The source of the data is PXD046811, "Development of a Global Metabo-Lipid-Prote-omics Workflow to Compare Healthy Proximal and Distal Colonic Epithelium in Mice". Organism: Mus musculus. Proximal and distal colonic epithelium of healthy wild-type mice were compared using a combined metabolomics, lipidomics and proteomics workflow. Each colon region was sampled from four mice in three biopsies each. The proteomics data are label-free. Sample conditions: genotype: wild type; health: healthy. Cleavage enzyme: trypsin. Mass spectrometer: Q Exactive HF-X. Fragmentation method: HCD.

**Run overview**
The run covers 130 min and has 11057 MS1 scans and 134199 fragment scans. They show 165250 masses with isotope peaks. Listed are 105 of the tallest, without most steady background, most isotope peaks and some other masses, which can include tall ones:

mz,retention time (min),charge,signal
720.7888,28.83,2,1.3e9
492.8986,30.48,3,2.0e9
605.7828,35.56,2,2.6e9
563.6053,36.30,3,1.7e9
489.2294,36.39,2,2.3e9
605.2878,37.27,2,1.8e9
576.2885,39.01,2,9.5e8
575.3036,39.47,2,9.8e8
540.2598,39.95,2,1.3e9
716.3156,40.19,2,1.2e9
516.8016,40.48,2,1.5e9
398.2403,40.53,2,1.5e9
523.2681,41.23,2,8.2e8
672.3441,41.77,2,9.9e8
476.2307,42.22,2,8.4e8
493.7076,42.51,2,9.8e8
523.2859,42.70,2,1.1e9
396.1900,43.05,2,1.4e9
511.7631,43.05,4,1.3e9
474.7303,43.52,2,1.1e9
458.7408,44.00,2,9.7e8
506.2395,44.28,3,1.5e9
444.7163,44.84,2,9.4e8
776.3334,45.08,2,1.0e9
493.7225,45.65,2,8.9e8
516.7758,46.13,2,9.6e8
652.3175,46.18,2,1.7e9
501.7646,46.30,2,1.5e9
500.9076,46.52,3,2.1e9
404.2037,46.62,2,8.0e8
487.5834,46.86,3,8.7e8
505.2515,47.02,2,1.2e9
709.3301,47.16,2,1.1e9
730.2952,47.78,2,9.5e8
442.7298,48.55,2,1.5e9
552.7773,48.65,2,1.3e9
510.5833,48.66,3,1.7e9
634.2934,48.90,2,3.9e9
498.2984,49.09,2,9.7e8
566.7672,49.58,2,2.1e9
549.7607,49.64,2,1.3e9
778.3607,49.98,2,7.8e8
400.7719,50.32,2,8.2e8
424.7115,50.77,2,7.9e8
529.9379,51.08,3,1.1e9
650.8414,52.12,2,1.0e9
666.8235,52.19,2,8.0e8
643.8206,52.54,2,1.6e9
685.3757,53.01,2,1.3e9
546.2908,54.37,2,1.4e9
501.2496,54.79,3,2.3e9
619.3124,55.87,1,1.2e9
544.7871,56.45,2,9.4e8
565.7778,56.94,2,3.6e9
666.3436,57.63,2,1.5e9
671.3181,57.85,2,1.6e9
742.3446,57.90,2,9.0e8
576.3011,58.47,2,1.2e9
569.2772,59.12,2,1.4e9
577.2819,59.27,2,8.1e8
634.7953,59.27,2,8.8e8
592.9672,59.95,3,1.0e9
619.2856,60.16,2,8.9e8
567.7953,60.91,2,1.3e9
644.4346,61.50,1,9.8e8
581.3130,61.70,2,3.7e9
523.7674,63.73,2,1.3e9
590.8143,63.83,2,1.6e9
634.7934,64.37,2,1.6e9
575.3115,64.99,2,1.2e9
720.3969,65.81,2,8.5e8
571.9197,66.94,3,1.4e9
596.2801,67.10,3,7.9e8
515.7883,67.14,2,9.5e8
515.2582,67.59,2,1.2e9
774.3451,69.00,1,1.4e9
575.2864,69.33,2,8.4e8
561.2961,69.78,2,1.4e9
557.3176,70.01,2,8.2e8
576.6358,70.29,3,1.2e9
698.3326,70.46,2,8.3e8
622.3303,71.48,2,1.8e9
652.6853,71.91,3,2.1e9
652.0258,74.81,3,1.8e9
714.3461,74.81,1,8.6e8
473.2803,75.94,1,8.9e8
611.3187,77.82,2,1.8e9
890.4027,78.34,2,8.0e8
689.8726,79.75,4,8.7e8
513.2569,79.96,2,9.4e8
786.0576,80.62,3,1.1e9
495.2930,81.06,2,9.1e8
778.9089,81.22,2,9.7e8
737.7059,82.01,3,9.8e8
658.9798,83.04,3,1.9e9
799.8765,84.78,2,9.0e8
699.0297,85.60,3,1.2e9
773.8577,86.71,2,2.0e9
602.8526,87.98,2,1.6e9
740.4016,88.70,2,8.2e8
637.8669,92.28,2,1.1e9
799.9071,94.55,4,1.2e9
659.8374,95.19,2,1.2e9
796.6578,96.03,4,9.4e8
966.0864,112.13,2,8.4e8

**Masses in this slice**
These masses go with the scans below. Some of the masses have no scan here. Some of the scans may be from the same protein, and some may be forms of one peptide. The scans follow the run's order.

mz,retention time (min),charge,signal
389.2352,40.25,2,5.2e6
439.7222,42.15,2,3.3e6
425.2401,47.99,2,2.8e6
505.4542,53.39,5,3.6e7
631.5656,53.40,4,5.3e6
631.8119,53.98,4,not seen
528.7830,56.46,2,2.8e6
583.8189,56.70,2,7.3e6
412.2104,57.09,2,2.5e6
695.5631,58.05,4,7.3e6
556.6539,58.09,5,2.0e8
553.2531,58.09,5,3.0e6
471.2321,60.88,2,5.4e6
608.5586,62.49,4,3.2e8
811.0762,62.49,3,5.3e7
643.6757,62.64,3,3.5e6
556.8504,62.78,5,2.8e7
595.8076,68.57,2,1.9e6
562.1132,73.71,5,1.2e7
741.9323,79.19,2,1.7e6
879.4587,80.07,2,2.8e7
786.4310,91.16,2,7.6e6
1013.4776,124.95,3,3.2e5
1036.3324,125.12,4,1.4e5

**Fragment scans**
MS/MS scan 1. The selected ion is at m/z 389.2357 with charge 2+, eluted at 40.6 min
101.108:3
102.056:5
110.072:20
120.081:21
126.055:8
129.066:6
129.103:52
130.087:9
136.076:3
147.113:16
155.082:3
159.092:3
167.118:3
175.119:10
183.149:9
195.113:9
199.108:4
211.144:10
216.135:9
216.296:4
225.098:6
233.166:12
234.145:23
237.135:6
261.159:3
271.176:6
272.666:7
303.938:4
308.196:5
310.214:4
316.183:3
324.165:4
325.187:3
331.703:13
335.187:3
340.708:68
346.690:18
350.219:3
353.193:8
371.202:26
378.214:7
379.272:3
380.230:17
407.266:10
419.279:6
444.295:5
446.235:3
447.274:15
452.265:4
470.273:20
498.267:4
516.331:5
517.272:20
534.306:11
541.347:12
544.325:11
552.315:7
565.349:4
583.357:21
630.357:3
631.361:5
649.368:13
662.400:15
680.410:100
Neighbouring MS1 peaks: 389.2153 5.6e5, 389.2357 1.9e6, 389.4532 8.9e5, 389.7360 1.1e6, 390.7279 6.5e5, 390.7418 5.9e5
Identified fragments: none
Proposed peptide: unassigned

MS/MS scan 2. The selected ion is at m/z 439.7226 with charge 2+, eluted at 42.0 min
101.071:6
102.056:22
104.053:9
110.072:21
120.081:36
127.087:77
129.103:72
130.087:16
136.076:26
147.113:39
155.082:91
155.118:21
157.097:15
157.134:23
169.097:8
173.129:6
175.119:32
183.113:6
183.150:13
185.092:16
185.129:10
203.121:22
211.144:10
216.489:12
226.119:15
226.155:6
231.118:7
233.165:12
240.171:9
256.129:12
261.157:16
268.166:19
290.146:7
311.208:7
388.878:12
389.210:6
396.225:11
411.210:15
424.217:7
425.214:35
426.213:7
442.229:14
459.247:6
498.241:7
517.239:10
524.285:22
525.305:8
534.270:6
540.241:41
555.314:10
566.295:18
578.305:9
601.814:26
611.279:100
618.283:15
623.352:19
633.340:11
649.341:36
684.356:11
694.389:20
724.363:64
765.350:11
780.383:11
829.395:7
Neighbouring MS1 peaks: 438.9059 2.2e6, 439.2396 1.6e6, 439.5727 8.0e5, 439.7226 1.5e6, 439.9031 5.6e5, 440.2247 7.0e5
Identified fragments: 611.279 (y5) | 155.082 (b2) | 127.087 (a2) | 724.363 (y6) | 540.241 (y4) | 425.214 (y3) | 175.119 (y1) | 136.076 (imm Y) | 268.166 (b3) | 411.210 (y7++) | 240.171 (a3)
Proposed peptide: GPLADSYR
Est. probability: 0.99
Protein: Carbonic anhydrase 1 (Ca1, P13634)

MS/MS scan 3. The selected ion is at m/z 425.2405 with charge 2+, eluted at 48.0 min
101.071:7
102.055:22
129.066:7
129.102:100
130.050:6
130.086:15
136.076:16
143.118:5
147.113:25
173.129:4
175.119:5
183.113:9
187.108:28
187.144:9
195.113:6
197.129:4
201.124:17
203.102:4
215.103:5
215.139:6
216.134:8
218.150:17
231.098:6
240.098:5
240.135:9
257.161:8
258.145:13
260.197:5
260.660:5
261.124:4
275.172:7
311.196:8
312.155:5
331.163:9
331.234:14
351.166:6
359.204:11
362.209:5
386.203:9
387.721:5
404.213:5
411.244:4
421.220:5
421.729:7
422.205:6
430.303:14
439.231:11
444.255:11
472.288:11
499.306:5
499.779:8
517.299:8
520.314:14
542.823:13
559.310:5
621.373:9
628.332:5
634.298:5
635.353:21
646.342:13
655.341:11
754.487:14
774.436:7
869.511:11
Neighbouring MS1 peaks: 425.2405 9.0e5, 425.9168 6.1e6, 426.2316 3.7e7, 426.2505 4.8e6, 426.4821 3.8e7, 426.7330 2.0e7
Identified fragments: 129.102 (y1-H2O) | 147.113 (y1) | 102.055 (a1) | 201.124 (a2) | 136.076 (imm Y) | 130.086 (y1-NH3) | 520.314 (y4) | 312.155 (b3-H2O) | 260.197 (y2) | 260.660 (y4++)
Proposed peptide: EVTPYIK
Est. probability: 0.95
Protein: Beta-2-syntrophin (Sntb2, Q61235)

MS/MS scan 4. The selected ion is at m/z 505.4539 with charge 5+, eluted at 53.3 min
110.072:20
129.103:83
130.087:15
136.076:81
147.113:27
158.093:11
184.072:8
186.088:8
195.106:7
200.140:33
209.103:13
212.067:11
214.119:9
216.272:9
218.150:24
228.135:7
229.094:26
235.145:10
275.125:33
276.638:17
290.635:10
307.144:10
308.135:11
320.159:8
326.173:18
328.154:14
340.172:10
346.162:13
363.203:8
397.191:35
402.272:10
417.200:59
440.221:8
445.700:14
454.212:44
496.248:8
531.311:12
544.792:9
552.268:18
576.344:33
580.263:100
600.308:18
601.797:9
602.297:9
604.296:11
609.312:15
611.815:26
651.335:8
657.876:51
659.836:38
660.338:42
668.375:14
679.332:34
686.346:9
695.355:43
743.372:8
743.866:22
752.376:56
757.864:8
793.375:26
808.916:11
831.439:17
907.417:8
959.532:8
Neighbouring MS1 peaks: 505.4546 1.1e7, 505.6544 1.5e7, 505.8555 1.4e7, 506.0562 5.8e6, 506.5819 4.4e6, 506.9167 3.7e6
Identified fragments: 580.263 (b5) | 129.103 (y1-H2O) | 136.076 (imm Y) | 417.200 (b4) | 752.376 (y13++) | 454.212 (b8++) | 695.355 (y12++) | 660.338 (y11++ 13C) | 659.836 (y11++) | 397.191 (b7++) | 679.332 (b6) | 275.125 (b2) | 200.140 (y2-H2O) | 147.113 (y1) | 793.375 (b7) | 229.094 (int NN) | 218.150 (y2) | 743.866 (y13-NH3++) | 110.072 (imm H) | 600.308 (y10-H2O++) | 552.268 (a5) | 831.439 (y7) | 609.312 (y10++) | 130.087 (y1-NH3) | 668.375 (y6) | 328.154 (b3-H2O) | 445.700 (b8-NH3++) | 346.162 (b3) | 209.103 (b4++) | 531.311 (y5) | 808.916 (y14++) | 158.093 (int NA-CO) | 290.635 (b5++) | 402.272 (y4) | 340.172 (b6++) | 214.119 (int VN) | 544.792 (y9++) | 686.346 (y12-H2O++) | 651.335 (a6) | 907.417 (b8) | 186.088 (int NA) | 959.532 (y8) | 743.372 (y13-H2O++) | 228.135 (int NL)
Proposed peptide: HHAAYVNNLNATEEKYHEALAK
Est. probability: 0.99
Protein: Superoxide dismutase [Mn], mitochondrial (Sod2, P09671)

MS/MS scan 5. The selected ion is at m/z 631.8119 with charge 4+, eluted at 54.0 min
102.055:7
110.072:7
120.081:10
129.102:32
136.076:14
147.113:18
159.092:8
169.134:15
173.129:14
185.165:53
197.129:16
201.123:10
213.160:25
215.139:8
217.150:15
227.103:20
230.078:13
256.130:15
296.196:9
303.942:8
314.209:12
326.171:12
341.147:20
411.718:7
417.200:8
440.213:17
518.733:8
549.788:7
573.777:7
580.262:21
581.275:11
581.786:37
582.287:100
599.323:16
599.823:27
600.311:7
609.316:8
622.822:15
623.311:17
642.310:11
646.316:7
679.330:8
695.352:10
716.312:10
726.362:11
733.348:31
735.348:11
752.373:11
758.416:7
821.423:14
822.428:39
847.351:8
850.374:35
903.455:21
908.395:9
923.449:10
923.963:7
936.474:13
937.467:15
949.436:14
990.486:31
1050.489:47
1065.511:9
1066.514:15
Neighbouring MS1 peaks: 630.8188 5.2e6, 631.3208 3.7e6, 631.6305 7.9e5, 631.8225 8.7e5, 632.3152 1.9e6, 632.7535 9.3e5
Identified fragments: 129.102 (y1-H2O) | 580.262 (b5) | 147.113 (y1) | 136.076 (imm Y) | 314.209 (y3-NH3) | 752.373 (y13++) | 923.449 (y16++) | 201.123 (y2-NH3) | 695.352 (y12++) | 908.395 (b8) | 609.316 (y10++) | 679.330 (b6) | 417.200 (b4) | 110.072 (imm H) | 600.311 (y10-H2O++) | 102.055 (imm E)
Proposed peptide: HHAAYVNN[Deamidated]LNATEEKYHEALAK
Est. probability: 0.50
Close rivals: HHAAYVN[Deamidated]NLNATEEKYHEALAK (confidence 0.40)
Protein: Superoxide dismutase [Mn], mitochondrial (Sod2, P09671)

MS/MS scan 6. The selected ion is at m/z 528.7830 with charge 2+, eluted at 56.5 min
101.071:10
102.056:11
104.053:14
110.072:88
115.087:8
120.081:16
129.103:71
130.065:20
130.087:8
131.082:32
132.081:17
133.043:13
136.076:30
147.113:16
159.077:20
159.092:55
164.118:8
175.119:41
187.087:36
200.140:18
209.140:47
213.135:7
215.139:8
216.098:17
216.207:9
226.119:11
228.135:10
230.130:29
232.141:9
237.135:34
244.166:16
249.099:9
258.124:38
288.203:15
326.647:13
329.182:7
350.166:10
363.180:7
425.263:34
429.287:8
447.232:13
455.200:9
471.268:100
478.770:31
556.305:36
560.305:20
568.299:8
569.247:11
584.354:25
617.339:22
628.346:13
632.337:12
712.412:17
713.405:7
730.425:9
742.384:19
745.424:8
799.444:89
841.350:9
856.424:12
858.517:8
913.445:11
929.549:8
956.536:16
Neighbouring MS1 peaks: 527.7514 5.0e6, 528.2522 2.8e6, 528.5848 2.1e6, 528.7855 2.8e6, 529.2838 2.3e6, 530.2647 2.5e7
Identified fragments: 471.268 (y5) | 799.444 (y8) | 159.092 (imm W) | 175.119 (y1) | 258.124 (b2) | 230.130 (a2) | 584.354 (y6) | 712.412 (y7) | 226.119 (int PGA) | 101.071 (imm Q) | 455.200 (b4-H2O) | 329.182 (int SQL)
Proposed peptide: AWSQLPGAAR
Est. probability: 0.99
Protein: Aldehyde dehydrogenase family 16 member A1 (Aldh16a1, Q571I9)

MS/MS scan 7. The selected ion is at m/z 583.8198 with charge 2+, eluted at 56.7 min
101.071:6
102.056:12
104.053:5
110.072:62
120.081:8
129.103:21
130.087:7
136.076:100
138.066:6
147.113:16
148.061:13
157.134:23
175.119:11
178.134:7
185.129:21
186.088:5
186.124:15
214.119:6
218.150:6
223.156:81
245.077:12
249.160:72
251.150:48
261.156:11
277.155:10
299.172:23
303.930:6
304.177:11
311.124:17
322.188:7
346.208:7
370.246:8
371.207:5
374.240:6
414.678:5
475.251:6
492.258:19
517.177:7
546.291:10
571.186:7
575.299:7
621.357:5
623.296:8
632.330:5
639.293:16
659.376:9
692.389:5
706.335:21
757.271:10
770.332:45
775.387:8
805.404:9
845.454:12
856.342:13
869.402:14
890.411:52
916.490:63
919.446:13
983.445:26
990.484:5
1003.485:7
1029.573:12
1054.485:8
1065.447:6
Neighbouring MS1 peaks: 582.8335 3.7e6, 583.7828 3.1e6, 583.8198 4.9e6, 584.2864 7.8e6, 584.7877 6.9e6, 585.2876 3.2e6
Identified fragments: 223.156 (a2) | 916.490 (y8) | 110.072 (imm H) | 251.150 (b2) | 129.103 (y1-H2O) | 147.113 (y1) | 1029.573 (y9) | 845.454 (y7) | 102.056 (imm E) | 304.177 (b3-H2O) | 546.291 (y5) | 659.376 (y6) | 322.188 (b3) | 130.087 (y1-NH3) | 346.208 (y3) | 475.251 (y4) | 218.150 (y2) | 101.071 (imm Q) | 692.389 (b6) | 371.207 (int IAW) | 621.357 (b5)
Proposed peptide: HIAWLAEQAK
Est. probability: 0.99
Protein: Beta-2-syntrophin (Sntb2, Q61235)

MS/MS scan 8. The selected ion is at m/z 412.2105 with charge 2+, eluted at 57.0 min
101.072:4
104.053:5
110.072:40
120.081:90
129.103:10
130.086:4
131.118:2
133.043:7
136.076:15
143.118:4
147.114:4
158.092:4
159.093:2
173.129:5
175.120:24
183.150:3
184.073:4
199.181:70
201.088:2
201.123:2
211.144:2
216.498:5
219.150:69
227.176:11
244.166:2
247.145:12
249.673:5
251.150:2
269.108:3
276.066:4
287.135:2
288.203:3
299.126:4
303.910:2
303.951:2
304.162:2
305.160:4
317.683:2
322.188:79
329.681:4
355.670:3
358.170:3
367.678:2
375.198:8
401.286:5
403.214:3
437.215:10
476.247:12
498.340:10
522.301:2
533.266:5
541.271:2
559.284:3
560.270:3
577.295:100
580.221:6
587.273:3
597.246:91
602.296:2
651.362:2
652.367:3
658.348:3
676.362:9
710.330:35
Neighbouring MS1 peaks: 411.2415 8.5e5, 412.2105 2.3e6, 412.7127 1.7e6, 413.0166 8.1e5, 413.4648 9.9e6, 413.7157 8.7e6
Identified fragments: none
Proposed peptide: not identified

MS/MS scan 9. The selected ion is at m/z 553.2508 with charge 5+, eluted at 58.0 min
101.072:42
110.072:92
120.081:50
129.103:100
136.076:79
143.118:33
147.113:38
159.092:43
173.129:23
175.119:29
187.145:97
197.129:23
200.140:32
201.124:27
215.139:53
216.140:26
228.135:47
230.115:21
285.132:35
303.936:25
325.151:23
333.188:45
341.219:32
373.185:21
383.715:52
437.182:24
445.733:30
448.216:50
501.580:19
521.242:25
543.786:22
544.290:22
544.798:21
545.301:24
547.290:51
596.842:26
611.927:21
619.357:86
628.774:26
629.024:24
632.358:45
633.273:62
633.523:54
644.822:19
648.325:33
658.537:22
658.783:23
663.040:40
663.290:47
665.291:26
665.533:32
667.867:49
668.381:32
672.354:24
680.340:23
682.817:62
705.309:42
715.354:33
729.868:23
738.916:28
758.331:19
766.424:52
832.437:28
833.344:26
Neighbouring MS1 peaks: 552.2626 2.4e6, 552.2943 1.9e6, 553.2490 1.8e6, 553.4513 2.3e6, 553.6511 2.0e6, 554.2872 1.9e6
Identified fragments: 187.145 (a2) | 110.072 (imm H) | 215.139 (b2) | 547.290 (y5) | 120.081 (imm F) | 448.216 (y4) | 333.188 (y3) | 159.092 (imm W) | 101.072 (imm Q) | 648.325 (y6) | 175.119 (y1) | 833.344 (y16++) | 521.242 (y10-NH3++) | 197.129 (b2-H2O) | 758.331 (y20+++)
Proposed peptide: LTQFHFHWGNSN[Ammonia-loss]DHGSEHTVDGTR
Est. probability: 0.15
Close rivals: LTQFHFHWGN[Ammonia-loss]SNDHGSEHTVDGTR (confidence 0.15)
Protein: Carbonic anhydrase 1 (Ca1, P13634), if the peptide is right

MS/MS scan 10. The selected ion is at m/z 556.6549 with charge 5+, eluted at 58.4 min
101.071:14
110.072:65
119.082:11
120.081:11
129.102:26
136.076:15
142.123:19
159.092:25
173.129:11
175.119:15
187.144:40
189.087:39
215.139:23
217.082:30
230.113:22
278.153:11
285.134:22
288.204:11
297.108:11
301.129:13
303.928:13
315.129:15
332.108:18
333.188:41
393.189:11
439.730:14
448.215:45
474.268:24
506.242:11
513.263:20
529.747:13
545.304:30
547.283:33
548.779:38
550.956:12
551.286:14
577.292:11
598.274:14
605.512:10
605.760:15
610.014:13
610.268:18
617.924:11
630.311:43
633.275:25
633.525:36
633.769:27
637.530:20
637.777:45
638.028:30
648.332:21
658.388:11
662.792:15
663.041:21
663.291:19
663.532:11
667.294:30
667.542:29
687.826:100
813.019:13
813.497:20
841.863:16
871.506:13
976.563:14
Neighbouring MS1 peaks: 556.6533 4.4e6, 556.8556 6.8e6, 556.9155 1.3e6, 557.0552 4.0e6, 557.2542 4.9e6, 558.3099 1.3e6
Identified fragments: 110.072 (imm H) | 448.215 (y4) | 333.188 (y3) | 187.144 (a2) | 547.283 (y5) | 159.092 (imm W) | 215.139 (b2) | 648.332 (y6) | 841.863 (y16++) | 175.119 (y1) | 598.274 (y11++) | 101.071 (imm Q) | 529.747 (y10++) | 813.019 (y21+++) | 120.081 (imm F)
Proposed peptide: LTQFHFHWGNSNDHGSEHTVDGTR
Est. probability: 0.90
Protein: Carbonic anhydrase 1 (Ca1, P13634)

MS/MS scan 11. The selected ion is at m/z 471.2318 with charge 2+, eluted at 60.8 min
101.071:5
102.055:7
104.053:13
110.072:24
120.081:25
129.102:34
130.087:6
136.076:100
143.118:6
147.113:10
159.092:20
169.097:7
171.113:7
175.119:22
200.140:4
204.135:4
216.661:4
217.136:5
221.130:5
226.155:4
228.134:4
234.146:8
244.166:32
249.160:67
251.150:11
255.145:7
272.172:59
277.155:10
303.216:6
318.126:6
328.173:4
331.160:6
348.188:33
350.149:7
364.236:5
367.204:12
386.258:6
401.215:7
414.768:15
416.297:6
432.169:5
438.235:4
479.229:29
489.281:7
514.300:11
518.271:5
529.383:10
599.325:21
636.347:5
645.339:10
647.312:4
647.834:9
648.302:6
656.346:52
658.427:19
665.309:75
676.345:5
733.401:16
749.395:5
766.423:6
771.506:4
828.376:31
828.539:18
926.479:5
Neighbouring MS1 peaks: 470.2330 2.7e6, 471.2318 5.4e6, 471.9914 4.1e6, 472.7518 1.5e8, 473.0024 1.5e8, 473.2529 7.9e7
Identified fragments: 136.076 (imm Y) | 665.309 (y5) | 249.160 (a2) | 129.102 (y1-H2O) | 348.188 (y3) | 828.376 (y6) | 479.229 (y4) | 159.092 (imm W) | 104.053 (imm M) | 277.155 (b2) | 147.113 (y1) | 234.146 (y2) | 350.149 (int YW) | 318.126 (int WM) | 331.160 (y3-NH3) | 130.087 (y1-NH3) | 432.169 (int WMN)
Proposed peptide: IYWMNSK
Est. probability: 0.99
Protein: Neural cell adhesion molecule L1 (L1cam, P11627)
Another precursor seems to contribute: IGIEIIKR/2 at m/z 471.31, with 171.113 (b2) | 175.119 (y1) | 303.216 (y2) | 416.297 (y3) | 529.383 (y4) | 658.427 (y5) | 771.506 (y6)

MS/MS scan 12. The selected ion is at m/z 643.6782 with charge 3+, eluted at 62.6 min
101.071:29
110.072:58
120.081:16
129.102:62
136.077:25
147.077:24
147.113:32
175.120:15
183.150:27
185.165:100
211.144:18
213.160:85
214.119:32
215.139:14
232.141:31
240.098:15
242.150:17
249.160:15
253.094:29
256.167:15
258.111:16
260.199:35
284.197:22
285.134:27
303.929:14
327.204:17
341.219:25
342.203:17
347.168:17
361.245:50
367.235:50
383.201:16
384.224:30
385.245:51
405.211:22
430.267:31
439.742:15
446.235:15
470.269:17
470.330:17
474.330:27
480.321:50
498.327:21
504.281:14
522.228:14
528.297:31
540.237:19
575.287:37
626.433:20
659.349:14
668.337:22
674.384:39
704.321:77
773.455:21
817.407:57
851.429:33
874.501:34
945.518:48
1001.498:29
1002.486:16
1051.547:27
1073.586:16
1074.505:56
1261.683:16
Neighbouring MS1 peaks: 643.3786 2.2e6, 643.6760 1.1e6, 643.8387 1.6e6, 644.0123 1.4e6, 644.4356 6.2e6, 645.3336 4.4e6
Identified fragments: 129.102 (y1-H2O) | 110.072 (imm H) | 851.429 (y8) | 147.113 (y1) | 253.094 (b2) | 1051.547 (y10) | 136.077 (imm Y) | 668.337 (b6) | 540.237 (b5) | 1261.683 (y12) | 383.201 (b7++) | 439.742 (b8++) | 522.228 (b5-H2O)
Proposed peptide: HDSSLKPLSISYNPATAK
Est. probability: 0.80
Protein: Carbonic anhydrase 1 (Ca1, P13634), if the peptide is right

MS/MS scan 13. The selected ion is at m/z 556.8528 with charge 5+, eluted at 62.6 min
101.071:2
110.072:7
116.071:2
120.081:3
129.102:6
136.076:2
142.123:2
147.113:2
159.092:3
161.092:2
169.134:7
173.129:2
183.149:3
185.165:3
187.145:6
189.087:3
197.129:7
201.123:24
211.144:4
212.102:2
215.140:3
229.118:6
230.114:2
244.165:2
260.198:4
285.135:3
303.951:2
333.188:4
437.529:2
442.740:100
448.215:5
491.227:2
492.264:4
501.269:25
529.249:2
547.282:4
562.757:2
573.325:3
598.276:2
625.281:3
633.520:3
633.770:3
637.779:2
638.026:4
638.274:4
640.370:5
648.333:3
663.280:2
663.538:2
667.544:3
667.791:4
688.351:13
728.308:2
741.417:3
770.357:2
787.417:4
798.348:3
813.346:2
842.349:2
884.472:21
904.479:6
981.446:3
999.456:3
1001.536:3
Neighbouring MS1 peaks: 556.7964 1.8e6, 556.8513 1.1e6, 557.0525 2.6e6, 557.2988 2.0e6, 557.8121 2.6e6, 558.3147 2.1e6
Identified fragments: 110.072 (imm H) | 197.129 (b2-H2O) | 187.145 (a2) | 448.215 (y4) | 333.188 (y3) | 547.282 (y5) | 159.092 (imm W) | 120.081 (imm F) | 648.333 (y6) | 215.140 (b2) | 813.346 (y15++) | 101.071 (imm Q) | 437.529 (y12+++) | 598.276 (y11++)
Proposed peptide: LTQFHFHWGNSNDHGSEHTVDGTR picked at isotope +1
Est. probability: 0.60
Close rivals: LTQFHFHWGNSN[Deamidated]DHGSEHTVDGTR (confidence 0.15); LTQFHFHWGN[Deamidated]SNDHGSEHTVDGTR (confidence 0.10)
Protein: Carbonic anhydrase 1 (Ca1, P13634)

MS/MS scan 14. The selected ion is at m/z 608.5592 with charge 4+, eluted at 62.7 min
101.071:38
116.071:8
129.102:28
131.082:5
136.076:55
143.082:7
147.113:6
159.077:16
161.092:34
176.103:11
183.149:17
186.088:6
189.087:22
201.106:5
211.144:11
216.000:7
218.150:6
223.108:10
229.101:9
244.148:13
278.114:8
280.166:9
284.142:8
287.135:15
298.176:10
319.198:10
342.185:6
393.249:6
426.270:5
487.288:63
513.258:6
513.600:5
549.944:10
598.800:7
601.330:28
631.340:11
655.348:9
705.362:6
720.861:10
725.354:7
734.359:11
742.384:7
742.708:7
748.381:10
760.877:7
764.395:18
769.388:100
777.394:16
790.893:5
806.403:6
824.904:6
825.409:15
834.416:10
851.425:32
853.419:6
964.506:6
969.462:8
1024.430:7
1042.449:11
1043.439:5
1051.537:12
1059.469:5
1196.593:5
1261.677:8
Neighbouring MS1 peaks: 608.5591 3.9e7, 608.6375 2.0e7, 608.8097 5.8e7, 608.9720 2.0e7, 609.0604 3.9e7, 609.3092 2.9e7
Identified fragments: 487.288 (y5) | 136.076 (imm Y) | 161.092 (a2) | 851.425 (y8) | 601.330 (y6) | 129.102 (y1-H2O) | 189.087 (b2) | 764.395 (y7) | 183.149 (int PL-CO) | 777.394 (y22+++) | 825.409 (b16-H2O++) | 244.148 (y5++) | 1051.537 (y10) | 1042.449 (b10) | 211.144 (int PL) | 734.359 (b14++) | 631.340 (y12++) | 748.381 (y21+++) | 834.416 (b16++) | 319.198 (y3) | 298.176 (int PLS) | 280.166 (int PLS-H2O) | 278.114 (int YN) | 1261.677 (y12) | 725.354 (b14-H2O++) | 1024.430 (b10-H2O) | 964.506 (y9) | 147.113 (y1) | 186.088 (int AN) | 705.362 (y20+++) | 218.150 (y2) | 790.893 (b15++) | 426.270 (int SLKP)
Proposed peptide: TSEANHDSSLKPLSISYNPATAK
Est. probability: 0.99
Protein: Carbonic anhydrase 1 (Ca1, P13634)
Another precursor seems to contribute: TGQPMINLYTDRETGK/3 at m/z 608.64, with 159.077 (b2) | 287.135 (b3) | 806.403 (y7) | 969.462 (y8) | 1196.593 (y10)

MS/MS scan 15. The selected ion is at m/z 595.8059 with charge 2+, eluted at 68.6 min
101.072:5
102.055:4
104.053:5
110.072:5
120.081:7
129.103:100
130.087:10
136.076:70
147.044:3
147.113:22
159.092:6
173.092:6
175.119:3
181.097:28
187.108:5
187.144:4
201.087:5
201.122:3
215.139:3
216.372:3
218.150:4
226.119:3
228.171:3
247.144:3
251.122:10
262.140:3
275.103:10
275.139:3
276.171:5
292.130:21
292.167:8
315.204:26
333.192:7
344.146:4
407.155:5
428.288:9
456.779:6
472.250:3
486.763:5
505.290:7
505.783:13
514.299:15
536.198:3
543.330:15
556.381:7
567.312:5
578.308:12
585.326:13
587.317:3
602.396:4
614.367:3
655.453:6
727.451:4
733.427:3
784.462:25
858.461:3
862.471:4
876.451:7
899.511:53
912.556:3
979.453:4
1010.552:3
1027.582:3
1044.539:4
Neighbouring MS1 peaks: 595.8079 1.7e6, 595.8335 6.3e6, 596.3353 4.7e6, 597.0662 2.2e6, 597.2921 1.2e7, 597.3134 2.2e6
Identified fragments: 129.103 (y1-H2O) | 147.113 (y1) | 130.087 (y1-NH3) | 173.092 (a2) | 101.072 (imm Q) | 201.087 (b2) | 104.053 (imm M) | 486.763 (y9-H2O++) | 102.055 (imm E) | 862.471 (y8) | 733.427 (y7)
Proposed peptide: AEQEMSLAALK
Est. probability: 0.90
Protein: mRNA-decapping enzyme 1A (Dcp1a, Q91YD3)

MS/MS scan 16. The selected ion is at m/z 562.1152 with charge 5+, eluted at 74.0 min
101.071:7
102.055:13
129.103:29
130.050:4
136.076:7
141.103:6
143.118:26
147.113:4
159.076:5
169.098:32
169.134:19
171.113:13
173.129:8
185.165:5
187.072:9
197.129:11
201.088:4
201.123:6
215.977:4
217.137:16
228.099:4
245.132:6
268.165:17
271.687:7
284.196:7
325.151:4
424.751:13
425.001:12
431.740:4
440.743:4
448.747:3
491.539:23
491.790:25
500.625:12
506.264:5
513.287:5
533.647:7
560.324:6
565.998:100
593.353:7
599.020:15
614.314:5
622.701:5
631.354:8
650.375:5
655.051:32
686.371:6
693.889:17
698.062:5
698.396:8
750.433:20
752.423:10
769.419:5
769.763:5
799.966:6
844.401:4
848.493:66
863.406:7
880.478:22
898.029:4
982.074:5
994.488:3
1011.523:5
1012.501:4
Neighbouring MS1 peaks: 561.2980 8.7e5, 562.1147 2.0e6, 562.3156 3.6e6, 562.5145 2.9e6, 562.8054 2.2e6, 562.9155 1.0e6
Identified fragments: 565.998 (y15+++) | 848.493 (y15++) | 169.098 (int PA) | 655.051 (y18+++) | 143.118 (a2) | 750.433 (y13++) | 169.134 (int VP-CO) | 268.165 (int PAV) | 693.889 (y12++) | 599.020 (y16+++) | 102.055 (imm E) | 171.113 (b2) | 500.625 (y13+++) | 197.129 (int VP) | 187.072 (int EG) | 173.129 (int LS-CO) | 698.396 (y19+++ 13C) | 101.071 (imm Q) | 284.196 (b3) | 593.353 (y10++) | 533.647 (y14+++) | 201.123 (int LS) | 141.103 (int PA-CO) | 799.966 (y14++) | 698.062 (y19+++) | 650.375 (y11++) | 982.074 (y18++) | 159.076 (int SA) | 622.701 (y17+++) | 201.088 (int AE) | 844.401 (b9) | 1012.501 (b11) | 898.029 (y16++) | 994.488 (b11-H2O)
Proposed peptide: GLLSSAEGEPAVPVLSNHRPPQPLKGR
Est. probability: 0.90
Protein: Carbonic anhydrase 1 (Ca1, P13634)

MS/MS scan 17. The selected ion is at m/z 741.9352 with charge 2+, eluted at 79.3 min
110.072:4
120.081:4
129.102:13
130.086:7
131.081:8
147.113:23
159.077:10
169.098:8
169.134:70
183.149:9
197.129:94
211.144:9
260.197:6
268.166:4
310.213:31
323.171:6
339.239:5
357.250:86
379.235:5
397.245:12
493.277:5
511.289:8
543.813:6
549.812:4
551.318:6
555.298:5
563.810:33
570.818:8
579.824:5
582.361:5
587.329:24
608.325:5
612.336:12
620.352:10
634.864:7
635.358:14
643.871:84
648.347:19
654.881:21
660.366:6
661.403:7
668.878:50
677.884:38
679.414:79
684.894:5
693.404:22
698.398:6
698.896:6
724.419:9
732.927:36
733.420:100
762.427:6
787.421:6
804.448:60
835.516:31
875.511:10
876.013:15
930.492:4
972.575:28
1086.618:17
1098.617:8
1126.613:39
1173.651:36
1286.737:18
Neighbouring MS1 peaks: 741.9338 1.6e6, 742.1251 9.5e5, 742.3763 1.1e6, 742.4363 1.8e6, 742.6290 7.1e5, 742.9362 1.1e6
Identified fragments: 733.420 (prec-NH3++) | 197.129 (b2) | 357.250 (y3) | 643.871 (y11++) | 679.414 (y6) | 169.134 (a2) | 804.448 (b7) | 668.878 (b12++) | 1126.613 (b10) | 732.927 (prec-H2O++) | 1173.651 (y10) | 563.810 (b10++) | 835.516 (y7) | 310.213 (b3) | 972.575 (y8) | 587.329 (y10++) | 147.113 (y1) | 693.404 (y12++) | 648.347 (b6) | 1286.737 (y11) | 1086.618 (y9) | 635.358 (y11-NH3++) | 129.102 (y1-H2O) | 612.336 (b11++) | 397.245 (b4) | 620.352 (a6) | 183.149 (int PL-CO) | 211.144 (int PL) | 1098.617 (a10) | 511.289 (b5) | 634.864 (y11-H2O++) | 130.086 (y1-NH3) | 660.366 (b12-NH3++) | 260.197 (y2) | 543.813 (y9++) | 787.421 (b7-NH3) | 323.171 (int PPQ) | 379.235 (b4-H2O) | 684.894 (y12-NH3++) | 582.361 (y5) | 555.298 (b10-NH3++) | 339.239 (y3-H2O) | 493.277 (b5-H2O) | 110.072 (imm H)
Proposed peptide: PVLSNHRPPQPLK
Est. probability: 0.99
Protein: Carbonic anhydrase 1 (Ca1, P13634)

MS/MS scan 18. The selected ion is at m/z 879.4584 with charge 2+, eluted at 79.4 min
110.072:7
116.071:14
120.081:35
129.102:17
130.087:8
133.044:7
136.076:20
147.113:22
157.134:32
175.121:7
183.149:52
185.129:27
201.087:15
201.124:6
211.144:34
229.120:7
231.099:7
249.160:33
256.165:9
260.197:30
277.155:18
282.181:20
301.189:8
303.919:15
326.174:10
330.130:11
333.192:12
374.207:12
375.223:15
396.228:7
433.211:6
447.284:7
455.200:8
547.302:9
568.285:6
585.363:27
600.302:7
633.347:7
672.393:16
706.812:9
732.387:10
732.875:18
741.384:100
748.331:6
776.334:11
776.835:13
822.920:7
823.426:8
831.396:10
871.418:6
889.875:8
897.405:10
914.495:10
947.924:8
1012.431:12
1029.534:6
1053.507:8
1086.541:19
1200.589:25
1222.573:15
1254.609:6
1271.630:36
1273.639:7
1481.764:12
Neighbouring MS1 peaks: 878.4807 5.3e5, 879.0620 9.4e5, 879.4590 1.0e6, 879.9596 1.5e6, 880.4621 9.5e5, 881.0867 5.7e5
Identified fragments: 741.384 (y14++) | 183.149 (int PI-CO) | 1271.630 (y12) | 211.144 (int PI) | 249.160 (a2) | 157.134 (int IA-CO) | 260.197 (y2) | 185.129 (int IA) | 585.363 (y5) | 1200.589 (y11) | 147.113 (y1) | 136.076 (imm Y) | 282.181 (int PIA) | 732.875 (y14-NH3++) | 277.155 (b2) | 129.102 (y1-H2O) | 672.393 (y6) | 375.223 (y3) | 1481.764 (y14) | 374.207 (b3) | 914.495 (y8) | 732.387 (y14-H2O++) | 326.174 (int PID) | 823.426 (y15++ 13C) | 130.087 (y1-NH3) | 396.228 (int PIAN) | 822.920 (y15++) | 229.120 (int ID) | 1029.534 (y9) | 201.124 (int ID-CO) | 1254.609 (y12-NH3)
Proposed peptide: LYPIANGN[Deamidated]NQSPIDIK
Est. probability: 0.90
Protein: Carbonic anhydrase 1 (Ca1, P13634)

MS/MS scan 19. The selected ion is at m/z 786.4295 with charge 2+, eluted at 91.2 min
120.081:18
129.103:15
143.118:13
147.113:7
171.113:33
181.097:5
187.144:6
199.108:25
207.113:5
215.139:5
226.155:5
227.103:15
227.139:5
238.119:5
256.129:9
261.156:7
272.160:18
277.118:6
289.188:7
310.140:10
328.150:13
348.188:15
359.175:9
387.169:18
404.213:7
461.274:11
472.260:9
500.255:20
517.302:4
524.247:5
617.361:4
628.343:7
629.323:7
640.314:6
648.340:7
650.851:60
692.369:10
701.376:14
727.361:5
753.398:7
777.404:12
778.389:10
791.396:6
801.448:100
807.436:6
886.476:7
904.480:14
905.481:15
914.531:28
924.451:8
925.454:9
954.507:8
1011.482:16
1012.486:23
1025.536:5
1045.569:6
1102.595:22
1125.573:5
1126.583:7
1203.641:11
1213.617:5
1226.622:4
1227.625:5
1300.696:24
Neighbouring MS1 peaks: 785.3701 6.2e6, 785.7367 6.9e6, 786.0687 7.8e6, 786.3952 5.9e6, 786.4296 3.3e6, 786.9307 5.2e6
Identified fragments: 801.448 (y9) | 650.851 (y14++) | 171.113 (b2) | 914.531 (y10) | 199.108 (int TP) | 1300.696 (y14) | 1102.595 (y12) | 500.255 (int PTGML) | 387.169 (int PTGM) | 272.160 (b3) | 348.188 (y4) | 129.103 (y1-H2O) | 701.376 (y15++) | 143.118 (a2) | 1203.641 (y13) | 461.274 (y5) | 692.369 (y15-H2O++) | 256.129 (int PTG) | 753.398 (b8-H2O) | 261.156 (y3) | 147.113 (y1) | 1045.569 (y11) | 187.144 (int LT-CO) | 640.314 (b7-H2O) | 215.139 (int LT) | 181.097 (int TP-H2O) | 238.119 (int PTG-H2O) | 617.361 (y7)
Proposed peptide: GLTPTGMLPSGVLSGGK
Est. probability: 0.99
Protein: Protein phosphatase 3 catalytic subunit alpha (Ppp3ca, P63328)
Another precursor seems to contribute: FKKEEEIPETISFEMLDAAK/3 at m/z 785.73, with 289.188 (y3) | 404.213 (y4) | 517.302 (y5) | 648.340 (y6) | 791.396 (b6) | 904.480 (b7) | 924.451 (y8) | 1011.482 (y9)

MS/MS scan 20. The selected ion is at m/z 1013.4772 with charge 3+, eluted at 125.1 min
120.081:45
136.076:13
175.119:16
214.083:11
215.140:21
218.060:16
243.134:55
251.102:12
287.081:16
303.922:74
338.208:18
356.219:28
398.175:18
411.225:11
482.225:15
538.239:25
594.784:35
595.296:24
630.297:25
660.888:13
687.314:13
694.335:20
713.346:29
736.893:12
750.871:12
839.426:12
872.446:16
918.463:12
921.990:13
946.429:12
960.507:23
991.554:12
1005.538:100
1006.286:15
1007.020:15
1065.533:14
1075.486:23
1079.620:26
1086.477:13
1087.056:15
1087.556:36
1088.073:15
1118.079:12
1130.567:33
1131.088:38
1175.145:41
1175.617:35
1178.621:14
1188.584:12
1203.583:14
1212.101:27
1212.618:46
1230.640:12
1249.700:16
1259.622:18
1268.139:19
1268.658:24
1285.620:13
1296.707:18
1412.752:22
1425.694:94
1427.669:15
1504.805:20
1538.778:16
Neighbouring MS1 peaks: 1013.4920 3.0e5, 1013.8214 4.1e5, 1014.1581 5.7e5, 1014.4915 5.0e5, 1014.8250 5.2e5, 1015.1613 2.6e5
Identified fragments: 1212.618 (y20++) | 120.081 (imm F) | 1131.088 (y19++) | 1087.556 (y18++) | 1079.620 (y9) | 287.081 (b3-H2O) | 872.446 (y14++) | 175.119 (y1) | 218.060 (b2) | 1203.583 (y20-H2O++) | 921.990 (y15++) | 136.076 (imm Y)
Proposed peptide: GC[Carbamidomethyl]SYFYSYPAVC[Carbamidomethyl]DFLQ[Deamidated]HNNLLSILR
Est. probability: 0.45
Close rivals: GC[Carbamidomethyl]SYFYSYPAVC[Carbamidomethyl]DFLQHNN[Deamidated]LLSILR (confidence 0.15); GC[Carbamidomethyl]SYFYSYPAVC[Carbamidomethyl]DFLQHN[Deamidated]NLLSILR (confidence 0.10)
Protein: Protein phosphatase 3 catalytic subunit alpha (Ppp3ca, P63328), if the peptide is right

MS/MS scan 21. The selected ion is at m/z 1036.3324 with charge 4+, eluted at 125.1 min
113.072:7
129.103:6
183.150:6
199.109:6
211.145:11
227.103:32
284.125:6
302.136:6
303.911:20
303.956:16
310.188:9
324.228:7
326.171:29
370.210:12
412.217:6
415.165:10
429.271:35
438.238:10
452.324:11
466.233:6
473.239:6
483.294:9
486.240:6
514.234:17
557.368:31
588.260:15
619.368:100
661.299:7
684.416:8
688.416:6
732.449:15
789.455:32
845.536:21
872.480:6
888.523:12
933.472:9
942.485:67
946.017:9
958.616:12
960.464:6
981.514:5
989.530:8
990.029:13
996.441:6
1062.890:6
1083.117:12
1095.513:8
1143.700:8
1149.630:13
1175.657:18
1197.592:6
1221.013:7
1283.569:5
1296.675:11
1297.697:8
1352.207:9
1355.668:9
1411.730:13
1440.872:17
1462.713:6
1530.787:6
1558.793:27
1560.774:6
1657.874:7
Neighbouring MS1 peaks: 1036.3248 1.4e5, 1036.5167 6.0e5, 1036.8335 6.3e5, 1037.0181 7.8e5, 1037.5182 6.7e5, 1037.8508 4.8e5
Identified fragments: 619.368 (y5) | 845.536 (y7) | 1175.657 (b11) | 1440.872 (y13) | 732.449 (y6) | 990.029 (b18++ 13C) | 1083.117 (y20++) | 370.210 (b4) | 958.616 (y8) | 310.188 (y5++) | 483.294 (b5) | 946.017 (b17++) | 989.530 (b18++) | 1143.700 (y10) | 324.228 (int LIP) | 872.480 (b16++) | 412.217 (int PSLN) | 284.125 (int PGE)
Proposed peptide: LGAQLPNDRPLPPLFNFSPGELSIQPSLNAILIPPHLR
Est. probability: 0.90
Protein: Glycogen synthase kinase-3 alpha (Gsk3a, Q2NL51)
Another precursor seems to contribute: GMPEVFDFNFVTMKPILS/2 at m/z 1036.52, with 415.165 (b4) | 429.271 (y4) | 514.234 (b5) | 557.368 (y5) | 661.299 (b6) | 789.455 (y7) | 888.523 (y8) | 1149.630 (y10) | 1283.569 (b11) | 1411.730 (y12) | 1558.793 (y13) | 1657.874 (y14)

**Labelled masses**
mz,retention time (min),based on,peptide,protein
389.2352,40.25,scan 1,unknown,-
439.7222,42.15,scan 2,GPLADSYR,Ca1
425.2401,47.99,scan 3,EVTPYIK,Sntb2
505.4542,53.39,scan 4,HHAAYVNNLNATEEKYHEALAK,Sod2
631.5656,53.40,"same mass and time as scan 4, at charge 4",HHAAYVNNLNATEEKYHEALAK,Sod2
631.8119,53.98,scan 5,HHAAYVNN[Deamidated]LNATEEKYHEALAK (site uncertain),Sod2
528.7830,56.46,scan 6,AWSQLPGAAR,Aldh16a1
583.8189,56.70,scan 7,HIAWLAEQAK,Sntb2
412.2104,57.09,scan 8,unknown,-
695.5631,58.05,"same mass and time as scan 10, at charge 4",LTQFHFHWGNSNDHGSEHTVDGTR,Ca1
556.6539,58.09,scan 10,LTQFHFHWGNSNDHGSEHTVDGTR,Ca1
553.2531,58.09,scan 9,LTQFHFHWGNSN[Ammonia-loss]DHGSEHTVDGTR (only a guess),"Ca1, if the peptide is right"
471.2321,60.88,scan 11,IYWMNSK,L1cam
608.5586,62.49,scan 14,TSEANHDSSLKPLSISYNPATAK,Ca1
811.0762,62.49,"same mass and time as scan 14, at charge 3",TSEANHDSSLKPLSISYNPATAK,Ca1
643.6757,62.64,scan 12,HDSSLKPLSISYNPATAK (uncertain),"Ca1, if the peptide is right"
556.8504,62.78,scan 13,LTQFHFHWGNSNDHGSEHTVDGTR picked at isotope +1 (modification uncertain),Ca1
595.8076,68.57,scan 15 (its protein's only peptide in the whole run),AEQEMSLAALK,Dcp1a (rests on one peptide)
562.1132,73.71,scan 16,GLLSSAEGEPAVPVLSNHRPPQPLKGR,Ca1
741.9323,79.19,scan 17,PVLSNHRPPQPLK,Ca1
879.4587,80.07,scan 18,LYPIANGN[Deamidated]NQSPIDIK,Ca1
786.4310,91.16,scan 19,GLTPTGMLPSGVLSGGK,Ppp3ca
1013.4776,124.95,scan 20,GC[Carbamidomethyl]SYFYSYPAVC[Carbamidomethyl]DFLQ[Deamidated]HNNLLSILR (only a guess),"Ppp3ca, if the peptide is right"
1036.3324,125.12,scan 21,LGAQLPNDRPLPPLFNFSPGELSIQPSLNAILIPPHLR,Gsk3a

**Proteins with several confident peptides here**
- Scans 2, 10, 13, 14, 16, 17 and 18: 6 peptides of Carbonic anhydrase 1 (Ca1, P13634). These scans cover residues 20-58, 83-114 and 229-255 of its 261 residues. Scans 9 and 12 may belong here too.
- Scans 3 and 7: 2 peptides of Beta-2-syntrophin (Sntb2, Q61235). These scans cover residues 179-185 and 308-317 of its 520 residues.